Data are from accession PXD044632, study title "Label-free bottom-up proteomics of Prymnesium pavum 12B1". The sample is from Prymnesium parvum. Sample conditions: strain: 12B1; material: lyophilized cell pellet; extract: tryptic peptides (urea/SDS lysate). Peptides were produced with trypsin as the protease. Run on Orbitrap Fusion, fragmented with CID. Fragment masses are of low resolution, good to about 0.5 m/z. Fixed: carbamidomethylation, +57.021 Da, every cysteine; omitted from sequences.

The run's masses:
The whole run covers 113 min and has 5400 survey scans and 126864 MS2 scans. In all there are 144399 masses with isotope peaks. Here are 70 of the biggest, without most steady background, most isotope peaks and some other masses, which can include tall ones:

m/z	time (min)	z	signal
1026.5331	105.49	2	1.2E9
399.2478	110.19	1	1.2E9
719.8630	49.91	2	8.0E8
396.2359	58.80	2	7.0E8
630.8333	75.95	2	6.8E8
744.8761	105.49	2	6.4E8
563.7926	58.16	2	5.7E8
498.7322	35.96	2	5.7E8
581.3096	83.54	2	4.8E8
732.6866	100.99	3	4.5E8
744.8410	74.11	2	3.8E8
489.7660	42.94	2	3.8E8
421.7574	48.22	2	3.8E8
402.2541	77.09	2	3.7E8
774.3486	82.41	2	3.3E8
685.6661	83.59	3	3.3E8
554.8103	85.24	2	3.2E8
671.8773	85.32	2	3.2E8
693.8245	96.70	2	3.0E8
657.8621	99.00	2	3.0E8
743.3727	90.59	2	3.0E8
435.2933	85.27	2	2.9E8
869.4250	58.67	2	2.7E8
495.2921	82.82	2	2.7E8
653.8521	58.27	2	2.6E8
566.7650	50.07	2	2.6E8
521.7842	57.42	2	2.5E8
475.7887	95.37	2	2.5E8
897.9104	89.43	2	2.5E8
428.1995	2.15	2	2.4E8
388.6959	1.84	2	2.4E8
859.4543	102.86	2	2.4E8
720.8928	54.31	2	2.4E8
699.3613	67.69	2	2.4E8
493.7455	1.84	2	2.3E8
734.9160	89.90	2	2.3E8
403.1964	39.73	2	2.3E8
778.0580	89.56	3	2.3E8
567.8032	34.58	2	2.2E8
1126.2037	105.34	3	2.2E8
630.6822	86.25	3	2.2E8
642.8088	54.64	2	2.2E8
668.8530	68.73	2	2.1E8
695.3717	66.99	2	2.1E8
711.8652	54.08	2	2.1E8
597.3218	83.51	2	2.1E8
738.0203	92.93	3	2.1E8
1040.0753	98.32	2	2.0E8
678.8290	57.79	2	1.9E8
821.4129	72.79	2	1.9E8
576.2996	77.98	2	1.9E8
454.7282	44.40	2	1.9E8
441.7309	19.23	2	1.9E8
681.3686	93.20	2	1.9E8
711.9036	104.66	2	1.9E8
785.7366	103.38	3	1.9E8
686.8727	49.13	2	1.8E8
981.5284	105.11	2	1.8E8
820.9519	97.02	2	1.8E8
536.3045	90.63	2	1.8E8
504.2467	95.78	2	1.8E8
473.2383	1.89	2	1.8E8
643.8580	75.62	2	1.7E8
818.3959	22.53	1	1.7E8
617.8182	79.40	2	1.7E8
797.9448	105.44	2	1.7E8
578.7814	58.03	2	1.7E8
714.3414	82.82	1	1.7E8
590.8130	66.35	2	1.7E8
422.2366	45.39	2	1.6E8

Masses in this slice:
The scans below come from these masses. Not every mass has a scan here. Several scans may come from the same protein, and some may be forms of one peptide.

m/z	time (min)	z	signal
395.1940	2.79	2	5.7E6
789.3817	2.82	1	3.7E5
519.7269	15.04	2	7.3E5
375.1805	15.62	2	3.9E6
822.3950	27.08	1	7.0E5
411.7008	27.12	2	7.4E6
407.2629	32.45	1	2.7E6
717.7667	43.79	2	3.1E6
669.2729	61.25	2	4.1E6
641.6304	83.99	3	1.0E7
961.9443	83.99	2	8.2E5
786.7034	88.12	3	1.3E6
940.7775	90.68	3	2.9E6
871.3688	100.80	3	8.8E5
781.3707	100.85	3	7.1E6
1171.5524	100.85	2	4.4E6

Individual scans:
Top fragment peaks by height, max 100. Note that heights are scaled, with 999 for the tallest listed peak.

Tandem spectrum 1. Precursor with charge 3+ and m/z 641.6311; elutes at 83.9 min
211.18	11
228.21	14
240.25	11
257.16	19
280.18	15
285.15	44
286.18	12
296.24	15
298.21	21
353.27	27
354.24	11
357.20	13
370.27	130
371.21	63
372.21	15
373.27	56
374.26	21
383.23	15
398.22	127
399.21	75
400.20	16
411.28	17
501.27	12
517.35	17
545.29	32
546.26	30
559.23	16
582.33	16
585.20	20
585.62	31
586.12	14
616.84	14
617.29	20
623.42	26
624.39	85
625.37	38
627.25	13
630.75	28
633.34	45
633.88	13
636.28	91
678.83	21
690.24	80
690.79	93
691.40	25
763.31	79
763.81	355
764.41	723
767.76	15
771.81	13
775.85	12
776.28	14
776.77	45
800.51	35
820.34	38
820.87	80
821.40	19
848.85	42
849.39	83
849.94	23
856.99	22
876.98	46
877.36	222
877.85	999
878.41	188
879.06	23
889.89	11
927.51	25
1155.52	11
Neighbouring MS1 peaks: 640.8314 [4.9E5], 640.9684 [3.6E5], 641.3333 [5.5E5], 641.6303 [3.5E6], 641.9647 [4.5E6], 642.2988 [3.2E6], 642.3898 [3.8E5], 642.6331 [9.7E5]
Suggested sequence: GLGGIFFDDQNDRDPEK
Estimated confidence: high
Close rivals: none in contention
Source protein: coproporphyrinogen oxidase (AB1Y20_003871, A0AB34J8I0)
Ion assignments: 285.15: b4, 370.27: a5, 373.27: y3, 398.22: b5, 545.29: b6, 763.81: y12++, 877.36: y15++

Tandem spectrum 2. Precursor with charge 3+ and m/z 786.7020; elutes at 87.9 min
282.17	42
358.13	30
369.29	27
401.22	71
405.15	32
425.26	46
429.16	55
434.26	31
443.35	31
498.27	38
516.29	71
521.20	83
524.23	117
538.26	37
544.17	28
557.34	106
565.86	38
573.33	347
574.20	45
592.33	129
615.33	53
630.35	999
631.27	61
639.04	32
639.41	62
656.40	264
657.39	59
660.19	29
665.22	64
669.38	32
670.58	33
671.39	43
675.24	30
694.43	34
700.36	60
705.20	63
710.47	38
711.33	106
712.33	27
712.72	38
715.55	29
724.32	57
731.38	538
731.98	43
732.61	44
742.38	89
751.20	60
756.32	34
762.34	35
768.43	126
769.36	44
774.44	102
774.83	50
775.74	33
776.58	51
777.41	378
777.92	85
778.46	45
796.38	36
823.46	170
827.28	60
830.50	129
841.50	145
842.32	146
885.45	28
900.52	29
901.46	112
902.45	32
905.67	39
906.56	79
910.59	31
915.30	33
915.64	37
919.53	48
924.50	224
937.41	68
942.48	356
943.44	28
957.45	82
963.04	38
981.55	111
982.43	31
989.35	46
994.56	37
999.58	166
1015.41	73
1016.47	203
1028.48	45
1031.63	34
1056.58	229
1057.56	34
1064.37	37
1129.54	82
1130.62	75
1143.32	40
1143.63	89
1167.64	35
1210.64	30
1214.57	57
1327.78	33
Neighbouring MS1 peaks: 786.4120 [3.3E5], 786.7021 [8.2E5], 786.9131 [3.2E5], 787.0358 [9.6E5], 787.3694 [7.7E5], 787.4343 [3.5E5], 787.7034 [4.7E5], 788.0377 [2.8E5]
Suggested sequence: AGCSLSVVYGSM[Oxidation]PQEALASATSR
Estimated confidence: very high
Close rivals: none in contention
Source protein: coproporphyrinogen oxidase (AB1Y20_003871, A0AB34J8I0)
Ion assignments: 358.13: b4-H2O, 434.26: y4, 521.20: y5, 565.86: y11++, 592.33: y6, 630.35: y12-H2O++, 639.41: y12++, 675.24: b7, 711.33: y14++, 774.44: b8, 842.32: y16++, 937.41: b9, 994.56: b10, 1016.47: y10-NH3

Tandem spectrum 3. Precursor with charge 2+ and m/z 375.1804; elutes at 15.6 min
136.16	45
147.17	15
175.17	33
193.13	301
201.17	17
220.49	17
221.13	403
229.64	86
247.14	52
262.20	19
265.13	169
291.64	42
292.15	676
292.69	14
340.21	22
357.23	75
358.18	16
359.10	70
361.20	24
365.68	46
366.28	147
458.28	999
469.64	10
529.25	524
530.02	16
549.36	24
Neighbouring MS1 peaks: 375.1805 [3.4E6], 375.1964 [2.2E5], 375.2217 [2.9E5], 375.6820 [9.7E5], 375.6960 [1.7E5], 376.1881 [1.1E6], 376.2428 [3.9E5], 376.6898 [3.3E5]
Suggested sequence: GYAPGER
Estimated confidence: moderate
Close rivals: none in contention
Source protein: coproporphyrinogen oxidase (AB1Y20_003871, A0AB34J8I0), if the peptide is right
Ion assignments: 136.16: Imm-Y, 175.17: y1, 193.13: a2, 221.13: b2, 229.64: y4++, 265.13: y5++, 292.15: b3, 361.20: y3, 366.28: precursor-H2O++, 458.28: y4, 529.25: y5

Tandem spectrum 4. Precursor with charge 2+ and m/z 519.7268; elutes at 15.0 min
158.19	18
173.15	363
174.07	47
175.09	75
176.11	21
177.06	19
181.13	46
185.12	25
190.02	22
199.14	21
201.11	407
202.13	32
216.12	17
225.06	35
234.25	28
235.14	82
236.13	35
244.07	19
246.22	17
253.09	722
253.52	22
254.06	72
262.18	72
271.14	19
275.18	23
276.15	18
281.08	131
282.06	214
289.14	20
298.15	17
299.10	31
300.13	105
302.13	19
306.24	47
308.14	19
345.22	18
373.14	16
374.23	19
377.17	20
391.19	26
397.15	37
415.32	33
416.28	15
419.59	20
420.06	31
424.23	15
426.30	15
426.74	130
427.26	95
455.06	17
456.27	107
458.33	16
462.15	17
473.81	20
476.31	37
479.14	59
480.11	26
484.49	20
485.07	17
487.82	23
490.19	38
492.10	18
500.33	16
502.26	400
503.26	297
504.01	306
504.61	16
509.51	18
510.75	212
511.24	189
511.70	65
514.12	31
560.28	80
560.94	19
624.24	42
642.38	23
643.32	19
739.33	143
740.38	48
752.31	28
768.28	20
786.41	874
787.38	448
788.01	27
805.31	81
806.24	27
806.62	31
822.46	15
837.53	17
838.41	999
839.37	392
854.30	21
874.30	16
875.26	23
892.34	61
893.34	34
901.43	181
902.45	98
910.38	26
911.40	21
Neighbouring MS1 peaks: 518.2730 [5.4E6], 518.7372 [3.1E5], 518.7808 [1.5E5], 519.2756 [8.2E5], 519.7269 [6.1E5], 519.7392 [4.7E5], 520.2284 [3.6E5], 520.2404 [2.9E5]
Suggested sequence: HDPEYYSK
Estimated confidence: very high
Close rivals: none in contention
Source protein: coproporphyrinogen oxidase (AB1Y20_003871, A0AB34J8I0)
Ion assignments: 225.06: a2, 234.25: y2, 235.14: b2-H2O, 253.09: b2, 281.08: y4++, 397.15: y3, 479.14: b4, 510.75: precursor-H2O++, 560.28: y4, 624.24: b5-H2O, 642.38: b5, 768.28: y6-H2O, 786.41: y6, 787.38: y6 M+1, 805.31: b6, 806.24: b6 M+1, 892.34: b7, 893.34: b7 M+1, 901.43: y7, 902.45: y7 M+1

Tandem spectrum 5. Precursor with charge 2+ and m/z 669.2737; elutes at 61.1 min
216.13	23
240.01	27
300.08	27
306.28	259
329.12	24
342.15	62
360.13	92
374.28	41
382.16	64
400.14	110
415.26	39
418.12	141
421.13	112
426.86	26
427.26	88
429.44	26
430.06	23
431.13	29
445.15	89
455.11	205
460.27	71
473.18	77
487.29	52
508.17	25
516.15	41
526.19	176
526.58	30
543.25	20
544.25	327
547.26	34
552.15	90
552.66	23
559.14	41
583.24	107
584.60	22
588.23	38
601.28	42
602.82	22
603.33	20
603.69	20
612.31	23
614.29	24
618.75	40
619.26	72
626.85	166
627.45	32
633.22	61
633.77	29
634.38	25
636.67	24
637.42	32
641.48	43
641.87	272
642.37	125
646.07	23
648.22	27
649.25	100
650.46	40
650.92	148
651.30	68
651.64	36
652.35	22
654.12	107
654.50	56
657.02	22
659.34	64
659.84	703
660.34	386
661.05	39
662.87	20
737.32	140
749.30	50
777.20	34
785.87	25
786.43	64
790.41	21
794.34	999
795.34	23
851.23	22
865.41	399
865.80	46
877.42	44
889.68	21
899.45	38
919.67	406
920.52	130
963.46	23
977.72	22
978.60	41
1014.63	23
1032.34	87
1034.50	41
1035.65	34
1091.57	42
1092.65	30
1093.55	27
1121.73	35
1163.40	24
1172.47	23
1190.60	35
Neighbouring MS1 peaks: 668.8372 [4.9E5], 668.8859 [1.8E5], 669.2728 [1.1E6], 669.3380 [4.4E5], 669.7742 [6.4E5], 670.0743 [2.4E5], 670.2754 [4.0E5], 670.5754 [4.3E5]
Suggested sequence: EDDLAGANMDMR
Estimated confidence: very high
Close rivals: none in contention
Source protein: coproporphyrinogen oxidase (AB1Y20_003871, A0AB34J8I0)
Ion assignments: 306.28: y2, 342.15: b3-H2O, 360.13: b3, 421.13: y3, 445.15: a4, 455.11: b4-H2O, 473.18: b4, 516.15: a5, 526.19: b5-H2O, 544.25: b5, 552.15: y4, 583.24: b6-H2O, 601.28: b6, 649.25: y5-NH3, 659.84: precursor-H2O++, 737.32: y6, 786.43: b8, 794.34: y7, 795.34: y7 M+1, 865.41: y8, 899.45: b9-H2O, 1032.34: b10, 1163.40: b11, 1190.60: y11-H2O

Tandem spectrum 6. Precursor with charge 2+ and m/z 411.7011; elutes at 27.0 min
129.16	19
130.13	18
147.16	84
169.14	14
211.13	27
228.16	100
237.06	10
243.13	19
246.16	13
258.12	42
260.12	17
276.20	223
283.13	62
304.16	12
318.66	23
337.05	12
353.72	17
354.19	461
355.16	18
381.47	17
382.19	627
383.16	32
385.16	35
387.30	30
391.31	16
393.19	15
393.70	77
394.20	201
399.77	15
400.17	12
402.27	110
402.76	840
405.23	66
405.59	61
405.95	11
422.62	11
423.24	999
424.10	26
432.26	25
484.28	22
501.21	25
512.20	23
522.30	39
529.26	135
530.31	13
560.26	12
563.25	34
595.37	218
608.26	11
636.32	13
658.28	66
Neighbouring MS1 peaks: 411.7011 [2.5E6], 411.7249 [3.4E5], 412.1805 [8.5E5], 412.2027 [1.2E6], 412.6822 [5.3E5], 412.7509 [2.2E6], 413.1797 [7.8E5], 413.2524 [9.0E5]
Suggested sequence: EGNVFEK
Estimated confidence: very high
Close rivals: none in contention
Source protein: coproporphyrinogen oxidase (AB1Y20_003871, A0AB34J8I0)
Ion assignments: 147.16: y1, 258.12: y2-H2O, 276.20: y2, 283.13: b3-H2O, 318.66: y5++, 382.19: b4-H2O, 402.76: precursor-H2O++, 405.23: y3-H2O, 423.24: y3, 424.10: y3 M+1, 522.30: y4, 529.26: b5-H2O, 658.28: b6-H2O

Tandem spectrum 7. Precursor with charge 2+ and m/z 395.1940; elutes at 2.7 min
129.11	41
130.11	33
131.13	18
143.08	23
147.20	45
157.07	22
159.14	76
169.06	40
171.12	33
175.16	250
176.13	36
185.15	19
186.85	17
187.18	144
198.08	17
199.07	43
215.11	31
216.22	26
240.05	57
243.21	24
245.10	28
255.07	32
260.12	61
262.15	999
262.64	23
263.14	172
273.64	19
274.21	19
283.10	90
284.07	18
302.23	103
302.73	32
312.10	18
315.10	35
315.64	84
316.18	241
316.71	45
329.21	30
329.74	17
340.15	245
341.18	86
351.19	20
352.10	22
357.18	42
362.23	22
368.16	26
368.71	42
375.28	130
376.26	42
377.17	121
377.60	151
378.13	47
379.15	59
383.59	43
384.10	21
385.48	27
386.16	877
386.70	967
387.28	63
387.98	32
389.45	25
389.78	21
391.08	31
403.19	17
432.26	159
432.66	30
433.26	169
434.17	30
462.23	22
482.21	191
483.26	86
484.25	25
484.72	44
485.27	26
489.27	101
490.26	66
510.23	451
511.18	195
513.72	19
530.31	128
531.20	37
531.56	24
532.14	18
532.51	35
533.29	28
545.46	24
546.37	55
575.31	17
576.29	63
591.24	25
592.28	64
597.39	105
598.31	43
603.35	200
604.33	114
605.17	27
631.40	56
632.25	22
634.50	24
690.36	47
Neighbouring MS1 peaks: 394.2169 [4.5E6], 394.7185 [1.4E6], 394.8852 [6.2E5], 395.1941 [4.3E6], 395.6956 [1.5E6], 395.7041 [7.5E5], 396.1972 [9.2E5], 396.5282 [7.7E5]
Suggested sequence: EGGGGGISR
Estimated confidence: very high
Close rivals: none in contention
Source protein: coproporphyrinogen oxidase (AB1Y20_003871, A0AB34J8I0)
Ion assignments: 159.14: a2, 169.06: b2-H2O, 175.16: y1, 187.18: b2, 262.15: y2, 283.10: b4-H2O, 302.23: y7++, 340.15: b5-H2O, 375.28: y3, 376.26: y3 M+1, 386.16: precursor-H2O++, 432.26: y4, 489.27: y5, 510.23: b7-H2O, 511.18: b7-H2O M+1, 546.37: y6, 603.35: y7

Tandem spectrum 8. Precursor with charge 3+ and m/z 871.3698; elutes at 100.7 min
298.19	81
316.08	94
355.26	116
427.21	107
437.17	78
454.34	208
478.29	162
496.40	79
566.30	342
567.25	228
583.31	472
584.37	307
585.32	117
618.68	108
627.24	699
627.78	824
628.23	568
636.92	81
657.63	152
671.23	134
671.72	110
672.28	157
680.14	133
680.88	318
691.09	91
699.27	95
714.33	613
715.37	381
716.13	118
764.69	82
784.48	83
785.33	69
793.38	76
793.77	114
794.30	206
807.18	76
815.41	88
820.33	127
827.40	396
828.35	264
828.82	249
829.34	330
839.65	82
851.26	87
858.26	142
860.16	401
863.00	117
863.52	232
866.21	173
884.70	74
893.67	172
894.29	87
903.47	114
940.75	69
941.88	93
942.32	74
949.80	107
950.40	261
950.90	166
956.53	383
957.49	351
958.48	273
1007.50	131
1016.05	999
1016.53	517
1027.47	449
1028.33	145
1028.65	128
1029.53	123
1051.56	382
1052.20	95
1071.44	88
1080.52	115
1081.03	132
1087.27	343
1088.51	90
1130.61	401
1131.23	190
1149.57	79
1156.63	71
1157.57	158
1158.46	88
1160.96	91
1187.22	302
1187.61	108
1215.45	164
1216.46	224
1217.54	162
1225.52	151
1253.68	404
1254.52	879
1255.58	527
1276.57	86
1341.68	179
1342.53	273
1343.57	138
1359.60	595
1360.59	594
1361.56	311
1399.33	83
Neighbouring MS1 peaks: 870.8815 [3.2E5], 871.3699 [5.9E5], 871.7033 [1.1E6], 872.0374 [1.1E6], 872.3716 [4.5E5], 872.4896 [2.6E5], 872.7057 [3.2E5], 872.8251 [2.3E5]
Suggested sequence: WEYNHQVEEGSPEAEIMECFK
Estimated confidence: very high
Close rivals: none in contention
Source protein: coproporphyrinogen oxidase (AB1Y20_003871, A0AB34J8I0)
Ion assignments: 298.19: b2-H2O, 316.08: b2, 437.17: y3-NH3, 454.34: y3, 566.30: y4-NH3, 583.31: y4, 627.24: y10++, 636.92: b10++, 699.27: y12++, 714.33: y5, 784.48: b13-H2O++, 793.38: b13++, 827.40: y6, 829.34: b14++, 884.70: b15-H2O++, 893.67: b15++, 941.88: y16++, 956.53: y7, 1027.47: y8, 1028.33: y8 M+1, 1156.63: y9, 1253.68: y10, 1359.60: b11, 1360.59: b11 M+1

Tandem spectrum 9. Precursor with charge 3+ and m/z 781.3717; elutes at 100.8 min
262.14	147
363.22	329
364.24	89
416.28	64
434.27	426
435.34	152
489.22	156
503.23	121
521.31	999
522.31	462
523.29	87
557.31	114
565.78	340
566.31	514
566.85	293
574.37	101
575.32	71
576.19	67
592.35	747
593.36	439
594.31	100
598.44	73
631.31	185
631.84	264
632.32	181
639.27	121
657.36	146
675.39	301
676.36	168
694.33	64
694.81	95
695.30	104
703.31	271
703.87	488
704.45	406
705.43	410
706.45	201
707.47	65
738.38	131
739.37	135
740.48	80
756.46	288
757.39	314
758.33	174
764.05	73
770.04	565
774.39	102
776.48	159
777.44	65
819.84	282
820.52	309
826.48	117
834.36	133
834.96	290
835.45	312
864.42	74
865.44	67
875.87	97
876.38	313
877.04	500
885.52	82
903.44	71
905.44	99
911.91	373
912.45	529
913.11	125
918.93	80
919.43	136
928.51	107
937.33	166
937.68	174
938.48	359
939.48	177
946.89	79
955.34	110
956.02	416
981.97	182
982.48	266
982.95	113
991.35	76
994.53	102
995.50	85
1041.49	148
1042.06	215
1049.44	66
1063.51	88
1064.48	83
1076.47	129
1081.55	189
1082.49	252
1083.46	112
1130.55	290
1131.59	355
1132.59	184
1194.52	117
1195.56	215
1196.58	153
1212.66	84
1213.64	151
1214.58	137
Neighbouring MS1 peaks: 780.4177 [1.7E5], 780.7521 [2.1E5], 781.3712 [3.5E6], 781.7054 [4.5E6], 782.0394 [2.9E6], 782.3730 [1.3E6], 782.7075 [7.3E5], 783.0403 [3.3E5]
Against scan 2, the neutral mass is about 15.99 Da lighter. Shared peaks include that scan's b7, b8, b10, y4, y5, y6 and y11++. Moved by the same mass, divided by the ion's charge: scan 2's y12++ to 631.31, y14++ to 703.31, y16++ to 834.36.
Suggested sequence: AGCSLSVVYGSMPQEALASATSR
Estimated confidence: very high
Close rivals: none in contention
Source protein: coproporphyrinogen oxidase (AB1Y20_003871, A0AB34J8I0)
Ion assignments: 262.14: y2, 363.22: y3, 364.24: y3 M+1, 416.28: y4-H2O, 434.27: y4, 435.34: y4 M+1, 489.22: b5, 521.31: y5, 522.31: y5 M+1, 565.78: y11++, 574.37: y6-H2O, 592.35: y6, 631.31: y12++, 657.36: b7-H2O, 675.39: b7, 676.36: b7 M+1, 694.33: y14-H2O++, 703.31: y14++, 705.43: y7, 706.45: y7 M+1, 756.46: b8-H2O, 774.39: b8, 776.48: y8, 777.44: y8 M+1, 834.36: y16++, 876.38: b17++, 905.44: y9, 911.91: b18++, 919.43: b9-H2O, 994.53: b10, 1041.49: b21++, 1063.51: b11-H2O, 1081.55: b11, 1130.55: y11, 1194.52: b12-H2O, 1212.66: b12

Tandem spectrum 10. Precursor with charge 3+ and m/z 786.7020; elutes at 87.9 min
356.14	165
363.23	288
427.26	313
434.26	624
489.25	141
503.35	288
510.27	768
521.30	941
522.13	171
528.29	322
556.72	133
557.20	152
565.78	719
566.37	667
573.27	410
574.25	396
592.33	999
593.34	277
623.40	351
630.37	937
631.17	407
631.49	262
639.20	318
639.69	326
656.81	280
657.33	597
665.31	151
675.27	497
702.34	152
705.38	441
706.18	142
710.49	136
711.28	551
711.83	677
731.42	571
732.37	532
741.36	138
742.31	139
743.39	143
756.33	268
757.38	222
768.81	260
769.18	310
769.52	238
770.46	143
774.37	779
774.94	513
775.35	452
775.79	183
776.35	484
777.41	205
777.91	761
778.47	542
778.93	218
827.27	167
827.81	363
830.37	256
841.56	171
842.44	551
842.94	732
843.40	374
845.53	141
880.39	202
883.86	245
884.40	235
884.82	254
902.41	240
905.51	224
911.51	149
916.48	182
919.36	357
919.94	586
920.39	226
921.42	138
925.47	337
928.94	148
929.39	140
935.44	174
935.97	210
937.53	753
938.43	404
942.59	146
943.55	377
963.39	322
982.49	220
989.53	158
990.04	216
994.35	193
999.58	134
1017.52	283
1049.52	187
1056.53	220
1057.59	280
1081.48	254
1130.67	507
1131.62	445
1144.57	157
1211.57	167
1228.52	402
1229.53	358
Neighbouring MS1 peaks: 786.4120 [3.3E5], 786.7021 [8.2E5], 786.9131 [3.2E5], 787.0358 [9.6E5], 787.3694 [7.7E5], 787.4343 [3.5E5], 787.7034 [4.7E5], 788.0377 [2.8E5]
Same precursor as scan 2 and at about the same time. Recurring here: scan 2's b8, b9, y4, y5, y6, y11++, y12++ and y16++.
Suggested sequence: AGCSLSVVYGSM[Oxidation]PQEALASATSR
Estimated confidence: very high
Close rivals: none in contention
Source protein: coproporphyrinogen oxidase (AB1Y20_003871, A0AB34J8I0)
Ion assignments: 363.23: y3, 434.26: y4, 489.25: b5, 521.30: y5, 522.13: y5 M+1, 565.78: y11++, 592.33: y6, 593.34: y6 M+1, 639.69: y12++, 657.33: b7-H2O, 675.27: b7, 705.38: y7, 711.83: y14++, 774.37: b8, 776.35: y8, 777.41: y8 M+1, 842.44: y16++, 884.40: b17++, 905.51: y9, 935.44: y18++, 937.53: b9, 938.43: b9 M+1, 1081.48: b11, 1130.67: y11, 1131.62: y11 M+1, 1228.52: b12, 1229.53: b12 M+1

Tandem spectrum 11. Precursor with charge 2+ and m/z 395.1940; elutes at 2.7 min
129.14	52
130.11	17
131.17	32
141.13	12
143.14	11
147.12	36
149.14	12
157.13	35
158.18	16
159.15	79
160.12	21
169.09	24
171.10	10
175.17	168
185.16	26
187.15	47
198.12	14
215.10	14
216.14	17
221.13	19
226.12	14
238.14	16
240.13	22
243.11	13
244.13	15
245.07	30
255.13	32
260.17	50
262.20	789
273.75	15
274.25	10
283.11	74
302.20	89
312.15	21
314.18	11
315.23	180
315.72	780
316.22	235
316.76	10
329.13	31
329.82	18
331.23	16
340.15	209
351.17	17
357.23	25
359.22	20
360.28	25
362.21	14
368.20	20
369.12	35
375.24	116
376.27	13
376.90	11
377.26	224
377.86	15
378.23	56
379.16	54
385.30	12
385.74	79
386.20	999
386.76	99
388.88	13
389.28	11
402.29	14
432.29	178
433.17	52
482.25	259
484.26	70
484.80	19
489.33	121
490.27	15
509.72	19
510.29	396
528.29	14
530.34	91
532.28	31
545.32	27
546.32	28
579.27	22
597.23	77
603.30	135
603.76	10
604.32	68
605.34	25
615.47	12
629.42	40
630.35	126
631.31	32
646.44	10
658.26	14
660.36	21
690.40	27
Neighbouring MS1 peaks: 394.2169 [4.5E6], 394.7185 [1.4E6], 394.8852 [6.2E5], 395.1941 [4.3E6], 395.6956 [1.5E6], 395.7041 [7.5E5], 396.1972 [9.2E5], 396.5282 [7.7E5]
Same precursor as scan 7 and at about the same time. The peaks in common include scan 7's y1, y2, y3, y4, y5, y6, y7 and y7++.
Suggested sequence: EGGGGGISR
Estimated confidence: very high
Close rivals: none in contention
Source protein: coproporphyrinogen oxidase (AB1Y20_003871, A0AB34J8I0)
Ion assignments: 157.13: y1-H2O, 159.15: a2, 169.09: b2-H2O, 175.17: y1, 187.15: b2, 262.20: y2, 283.11: b4-H2O, 302.20: y7++, 340.15: b5-H2O, 357.23: y3-H2O, 375.24: y3, 376.27: y3 M+1, 386.20: precursor-H2O++, 432.29: y4, 433.17: y4 M+1, 489.33: y5, 490.27: y5 M+1, 510.29: b7-H2O, 546.32: y6, 597.23: b8-H2O, 603.30: y7, 660.36: y8

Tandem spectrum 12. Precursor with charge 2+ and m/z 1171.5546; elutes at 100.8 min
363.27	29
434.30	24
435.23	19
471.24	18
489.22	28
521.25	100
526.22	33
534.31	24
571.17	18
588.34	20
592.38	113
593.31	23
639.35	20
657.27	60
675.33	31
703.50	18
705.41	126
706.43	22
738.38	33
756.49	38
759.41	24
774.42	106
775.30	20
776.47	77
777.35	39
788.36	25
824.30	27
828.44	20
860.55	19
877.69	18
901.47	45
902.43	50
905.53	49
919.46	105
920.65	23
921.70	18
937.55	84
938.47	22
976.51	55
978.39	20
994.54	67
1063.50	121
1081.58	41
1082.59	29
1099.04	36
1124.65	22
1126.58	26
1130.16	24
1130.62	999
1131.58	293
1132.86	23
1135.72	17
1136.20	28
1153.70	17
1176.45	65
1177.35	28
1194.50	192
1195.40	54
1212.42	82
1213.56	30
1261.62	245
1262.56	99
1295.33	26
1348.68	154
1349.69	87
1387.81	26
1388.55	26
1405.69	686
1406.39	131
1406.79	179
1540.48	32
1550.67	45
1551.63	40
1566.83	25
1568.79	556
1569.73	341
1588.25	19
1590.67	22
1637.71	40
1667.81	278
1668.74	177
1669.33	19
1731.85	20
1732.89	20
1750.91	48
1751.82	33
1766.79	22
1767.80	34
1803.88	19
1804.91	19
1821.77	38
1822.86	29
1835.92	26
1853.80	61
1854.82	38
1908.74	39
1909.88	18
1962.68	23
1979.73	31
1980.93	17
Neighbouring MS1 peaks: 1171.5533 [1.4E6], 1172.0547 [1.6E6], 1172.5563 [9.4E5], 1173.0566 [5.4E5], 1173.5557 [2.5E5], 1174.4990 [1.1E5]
Same neutral mass as scan 9, at another charge and at about the same time. The peaks in common include that scan's y3, y4, y5, y6, y7, y8, y9 and y11.
Suggested sequence: AGCSLSVVYGSMPQEALASATSR
Estimated confidence: very high
Close rivals: none in contention
Source protein: coproporphyrinogen oxidase (AB1Y20_003871, A0AB34J8I0)
Ion assignments: 363.27: y3, 434.30: y4, 471.24: b5-H2O, 489.22: b5, 521.25: y5, 592.38: y6, 593.31: y6 M+1, 657.27: b7-H2O, 675.33: b7, 705.41: y7, 706.43: y7 M+1, 756.49: b8-H2O, 759.41: y8-NH3, 774.42: b8, 775.30: b8 M+1, 776.47: y8, 777.35: y8 M+1, 905.53: y9, 919.46: b9-H2O, 920.65: b9-H2O M+1, 937.55: b9, 938.47: b9 M+1, 976.51: b10-H2O, 994.54: b10, 1063.50: b11-H2O, 1081.58: b11, 1082.59: b11 M+1, 1130.62: y11, 1131.58: y11 M+1, 1136.20: y22++, 1194.50: b12-H2O, 1195.40: b12-H2O M+1, 1212.42: b12, 1213.56: b12 M+1, 1261.62: y12, 1262.56: y12 M+1, 1348.68: y13, 1349.69: y13 M+1, 1405.69: y14, 1550.67: y15-H2O, 1551.63: y15-H2O M+1, 1566.83: b15, 1568.79: y15, 1569.73: y15 M+1, 1637.71: b16, 1667.81: y16, 1668.74: y16 M+1, 1750.91: b17, 1751.82: b17 M+1, 1803.88: b18-H2O, 1821.77: b18, 1822.86: b18 M+1, 1835.92: y18-H2O

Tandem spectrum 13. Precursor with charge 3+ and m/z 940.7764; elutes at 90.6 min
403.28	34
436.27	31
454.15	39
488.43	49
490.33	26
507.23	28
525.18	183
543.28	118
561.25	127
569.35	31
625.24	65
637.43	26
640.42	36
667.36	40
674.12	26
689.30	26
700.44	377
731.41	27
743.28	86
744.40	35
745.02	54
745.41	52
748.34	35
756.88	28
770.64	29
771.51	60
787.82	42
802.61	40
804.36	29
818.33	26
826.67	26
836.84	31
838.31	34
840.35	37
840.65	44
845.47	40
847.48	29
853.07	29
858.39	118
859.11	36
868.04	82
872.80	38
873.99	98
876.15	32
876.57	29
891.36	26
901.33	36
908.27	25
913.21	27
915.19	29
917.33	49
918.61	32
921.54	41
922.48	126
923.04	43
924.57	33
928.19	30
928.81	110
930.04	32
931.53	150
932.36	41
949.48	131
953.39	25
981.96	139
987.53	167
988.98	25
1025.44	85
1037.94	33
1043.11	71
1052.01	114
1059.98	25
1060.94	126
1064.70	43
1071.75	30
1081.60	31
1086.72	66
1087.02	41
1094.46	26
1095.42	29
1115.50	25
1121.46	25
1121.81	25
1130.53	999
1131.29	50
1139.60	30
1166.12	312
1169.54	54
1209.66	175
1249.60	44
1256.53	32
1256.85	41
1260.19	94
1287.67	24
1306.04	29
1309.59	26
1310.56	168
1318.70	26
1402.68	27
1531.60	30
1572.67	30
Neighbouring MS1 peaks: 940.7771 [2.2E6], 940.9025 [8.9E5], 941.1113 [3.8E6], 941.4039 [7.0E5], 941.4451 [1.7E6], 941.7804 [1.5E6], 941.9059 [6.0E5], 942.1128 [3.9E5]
Suggested sequence: AETTSAPSISWDSHTYVESAPDTLVR
Estimated confidence: very high
Close rivals: none in contention
Source protein: coproporphyrinogen oxidase (AB1Y20_003871, A0AB34J8I0)
Ion assignments: 403.28: b4, 488.43: y4, 543.28: b6-H2O, 561.25: b6, 700.44: y6, 745.41: b8, 771.51: y7, 845.47: y15++, 858.39: b9 or y8, 868.04: b16++, 981.96: b18++ or y17++, 987.53: y9, 1025.44: b19++, 1052.01: b20-H2O++, 1060.94: b20++, 1086.72: y10, 1130.53: y20++, 1166.12: y21++, 1209.66: y22++, 1249.60: y11, 1260.19: y23++, 1310.56: y24++

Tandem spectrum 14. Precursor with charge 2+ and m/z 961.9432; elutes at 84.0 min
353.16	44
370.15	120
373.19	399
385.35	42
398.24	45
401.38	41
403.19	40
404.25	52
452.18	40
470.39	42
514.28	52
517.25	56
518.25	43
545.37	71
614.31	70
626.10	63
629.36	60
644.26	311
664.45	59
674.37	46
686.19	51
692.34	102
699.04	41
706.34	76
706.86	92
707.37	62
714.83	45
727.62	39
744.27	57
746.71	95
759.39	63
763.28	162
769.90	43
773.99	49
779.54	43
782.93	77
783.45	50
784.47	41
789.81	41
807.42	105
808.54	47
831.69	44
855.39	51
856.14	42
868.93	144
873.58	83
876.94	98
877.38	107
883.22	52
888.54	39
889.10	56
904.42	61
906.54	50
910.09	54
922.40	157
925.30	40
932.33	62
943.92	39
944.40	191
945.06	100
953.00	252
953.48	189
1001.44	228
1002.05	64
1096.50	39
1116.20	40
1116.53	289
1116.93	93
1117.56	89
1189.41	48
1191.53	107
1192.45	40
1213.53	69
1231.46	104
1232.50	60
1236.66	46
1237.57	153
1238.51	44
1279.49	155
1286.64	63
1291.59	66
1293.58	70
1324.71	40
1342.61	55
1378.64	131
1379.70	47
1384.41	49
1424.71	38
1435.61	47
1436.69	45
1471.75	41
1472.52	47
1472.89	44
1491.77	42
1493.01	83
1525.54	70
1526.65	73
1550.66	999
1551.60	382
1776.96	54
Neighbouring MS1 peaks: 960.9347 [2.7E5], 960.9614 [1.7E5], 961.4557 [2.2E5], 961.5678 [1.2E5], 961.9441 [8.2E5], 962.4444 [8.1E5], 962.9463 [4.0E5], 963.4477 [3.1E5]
The same neutral mass as scan 1, at another charge and at about the same time. Shared peaks include scan 1's b5, b6, y3 and y15++.
Suggested sequence: GLGGIFFDDQNDRDPEK
Estimated confidence: very high
Close rivals: none in contention
Source protein: coproporphyrinogen oxidase (AB1Y20_003871, A0AB34J8I0)
Ion assignments: 370.15: a5, 373.19: y3, 398.24: b5, 517.25: a6, 545.37: b6, 644.26: y5, 664.45: a7, 674.37: b7-H2O, 692.34: b7, 759.39: y6, 763.28: y12++, 807.42: b8, 808.54: b8 M+1, 855.39: y7-H2O, 873.58: y7, 877.38: y15++, 904.42: b9-H2O, 922.40: b9, 953.00: precursor-H2O++, 1001.44: y8, 1116.53: y9, 1213.53: y10-H2O, 1231.46: y10, 1232.50: y10 M+1, 1279.49: b12, 1378.64: y11, 1379.70: y11 M+1, 1435.61: b13, 1436.69: b13 M+1, 1525.54: y12, 1526.65: y12 M+1, 1550.66: b14, 1551.60: b14 M+1

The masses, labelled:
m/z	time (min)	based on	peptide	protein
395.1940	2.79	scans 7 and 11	EGGGGGISR	coproporphyrinogen oxidase (A0AB34J8I0)
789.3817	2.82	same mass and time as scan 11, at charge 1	EGGGGGISR	coproporphyrinogen oxidase (A0AB34J8I0)
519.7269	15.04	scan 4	HDPEYYSK	coproporphyrinogen oxidase (A0AB34J8I0)
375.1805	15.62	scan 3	GYAPGER (uncertain)	coproporphyrinogen oxidase (A0AB34J8I0), if the peptide is right
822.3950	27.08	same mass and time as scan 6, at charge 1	EGNVFEK	coproporphyrinogen oxidase (A0AB34J8I0)
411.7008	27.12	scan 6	EGNVFEK	coproporphyrinogen oxidase (A0AB34J8I0)
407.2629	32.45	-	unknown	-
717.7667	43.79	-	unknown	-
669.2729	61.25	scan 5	EDDLAGANMDMR	coproporphyrinogen oxidase (A0AB34J8I0)
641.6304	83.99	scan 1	GLGGIFFDDQNDRDPEK	coproporphyrinogen oxidase (A0AB34J8I0)
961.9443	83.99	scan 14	GLGGIFFDDQNDRDPEK	coproporphyrinogen oxidase (A0AB34J8I0)
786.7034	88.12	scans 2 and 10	AGCSLSVVYGSM[Oxidation]PQEALASATSR	coproporphyrinogen oxidase (A0AB34J8I0)
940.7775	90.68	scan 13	AETTSAPSISWDSHTYVESAPDTLVR	coproporphyrinogen oxidase (A0AB34J8I0)
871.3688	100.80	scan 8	WEYNHQVEEGSPEAEIMECFK	coproporphyrinogen oxidase (A0AB34J8I0)
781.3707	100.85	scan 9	AGCSLSVVYGSMPQEALASATSR	coproporphyrinogen oxidase (A0AB34J8I0)
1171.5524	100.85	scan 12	AGCSLSVVYGSMPQEALASATSR	coproporphyrinogen oxidase (A0AB34J8I0)

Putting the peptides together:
- Scans 1, 2, 4, 5, 6, 7, 8, 9, 10, 11, 12, 13 and 14: 8 peptides of coproporphyrinogen oxidase (AB1Y20_003871, A0AB34J8I0). These scans cover residues 36-73, 107-115, 119-148, 229-236, 255-271 and 348-368 of its 374 residues. Scan 3 may belong here too.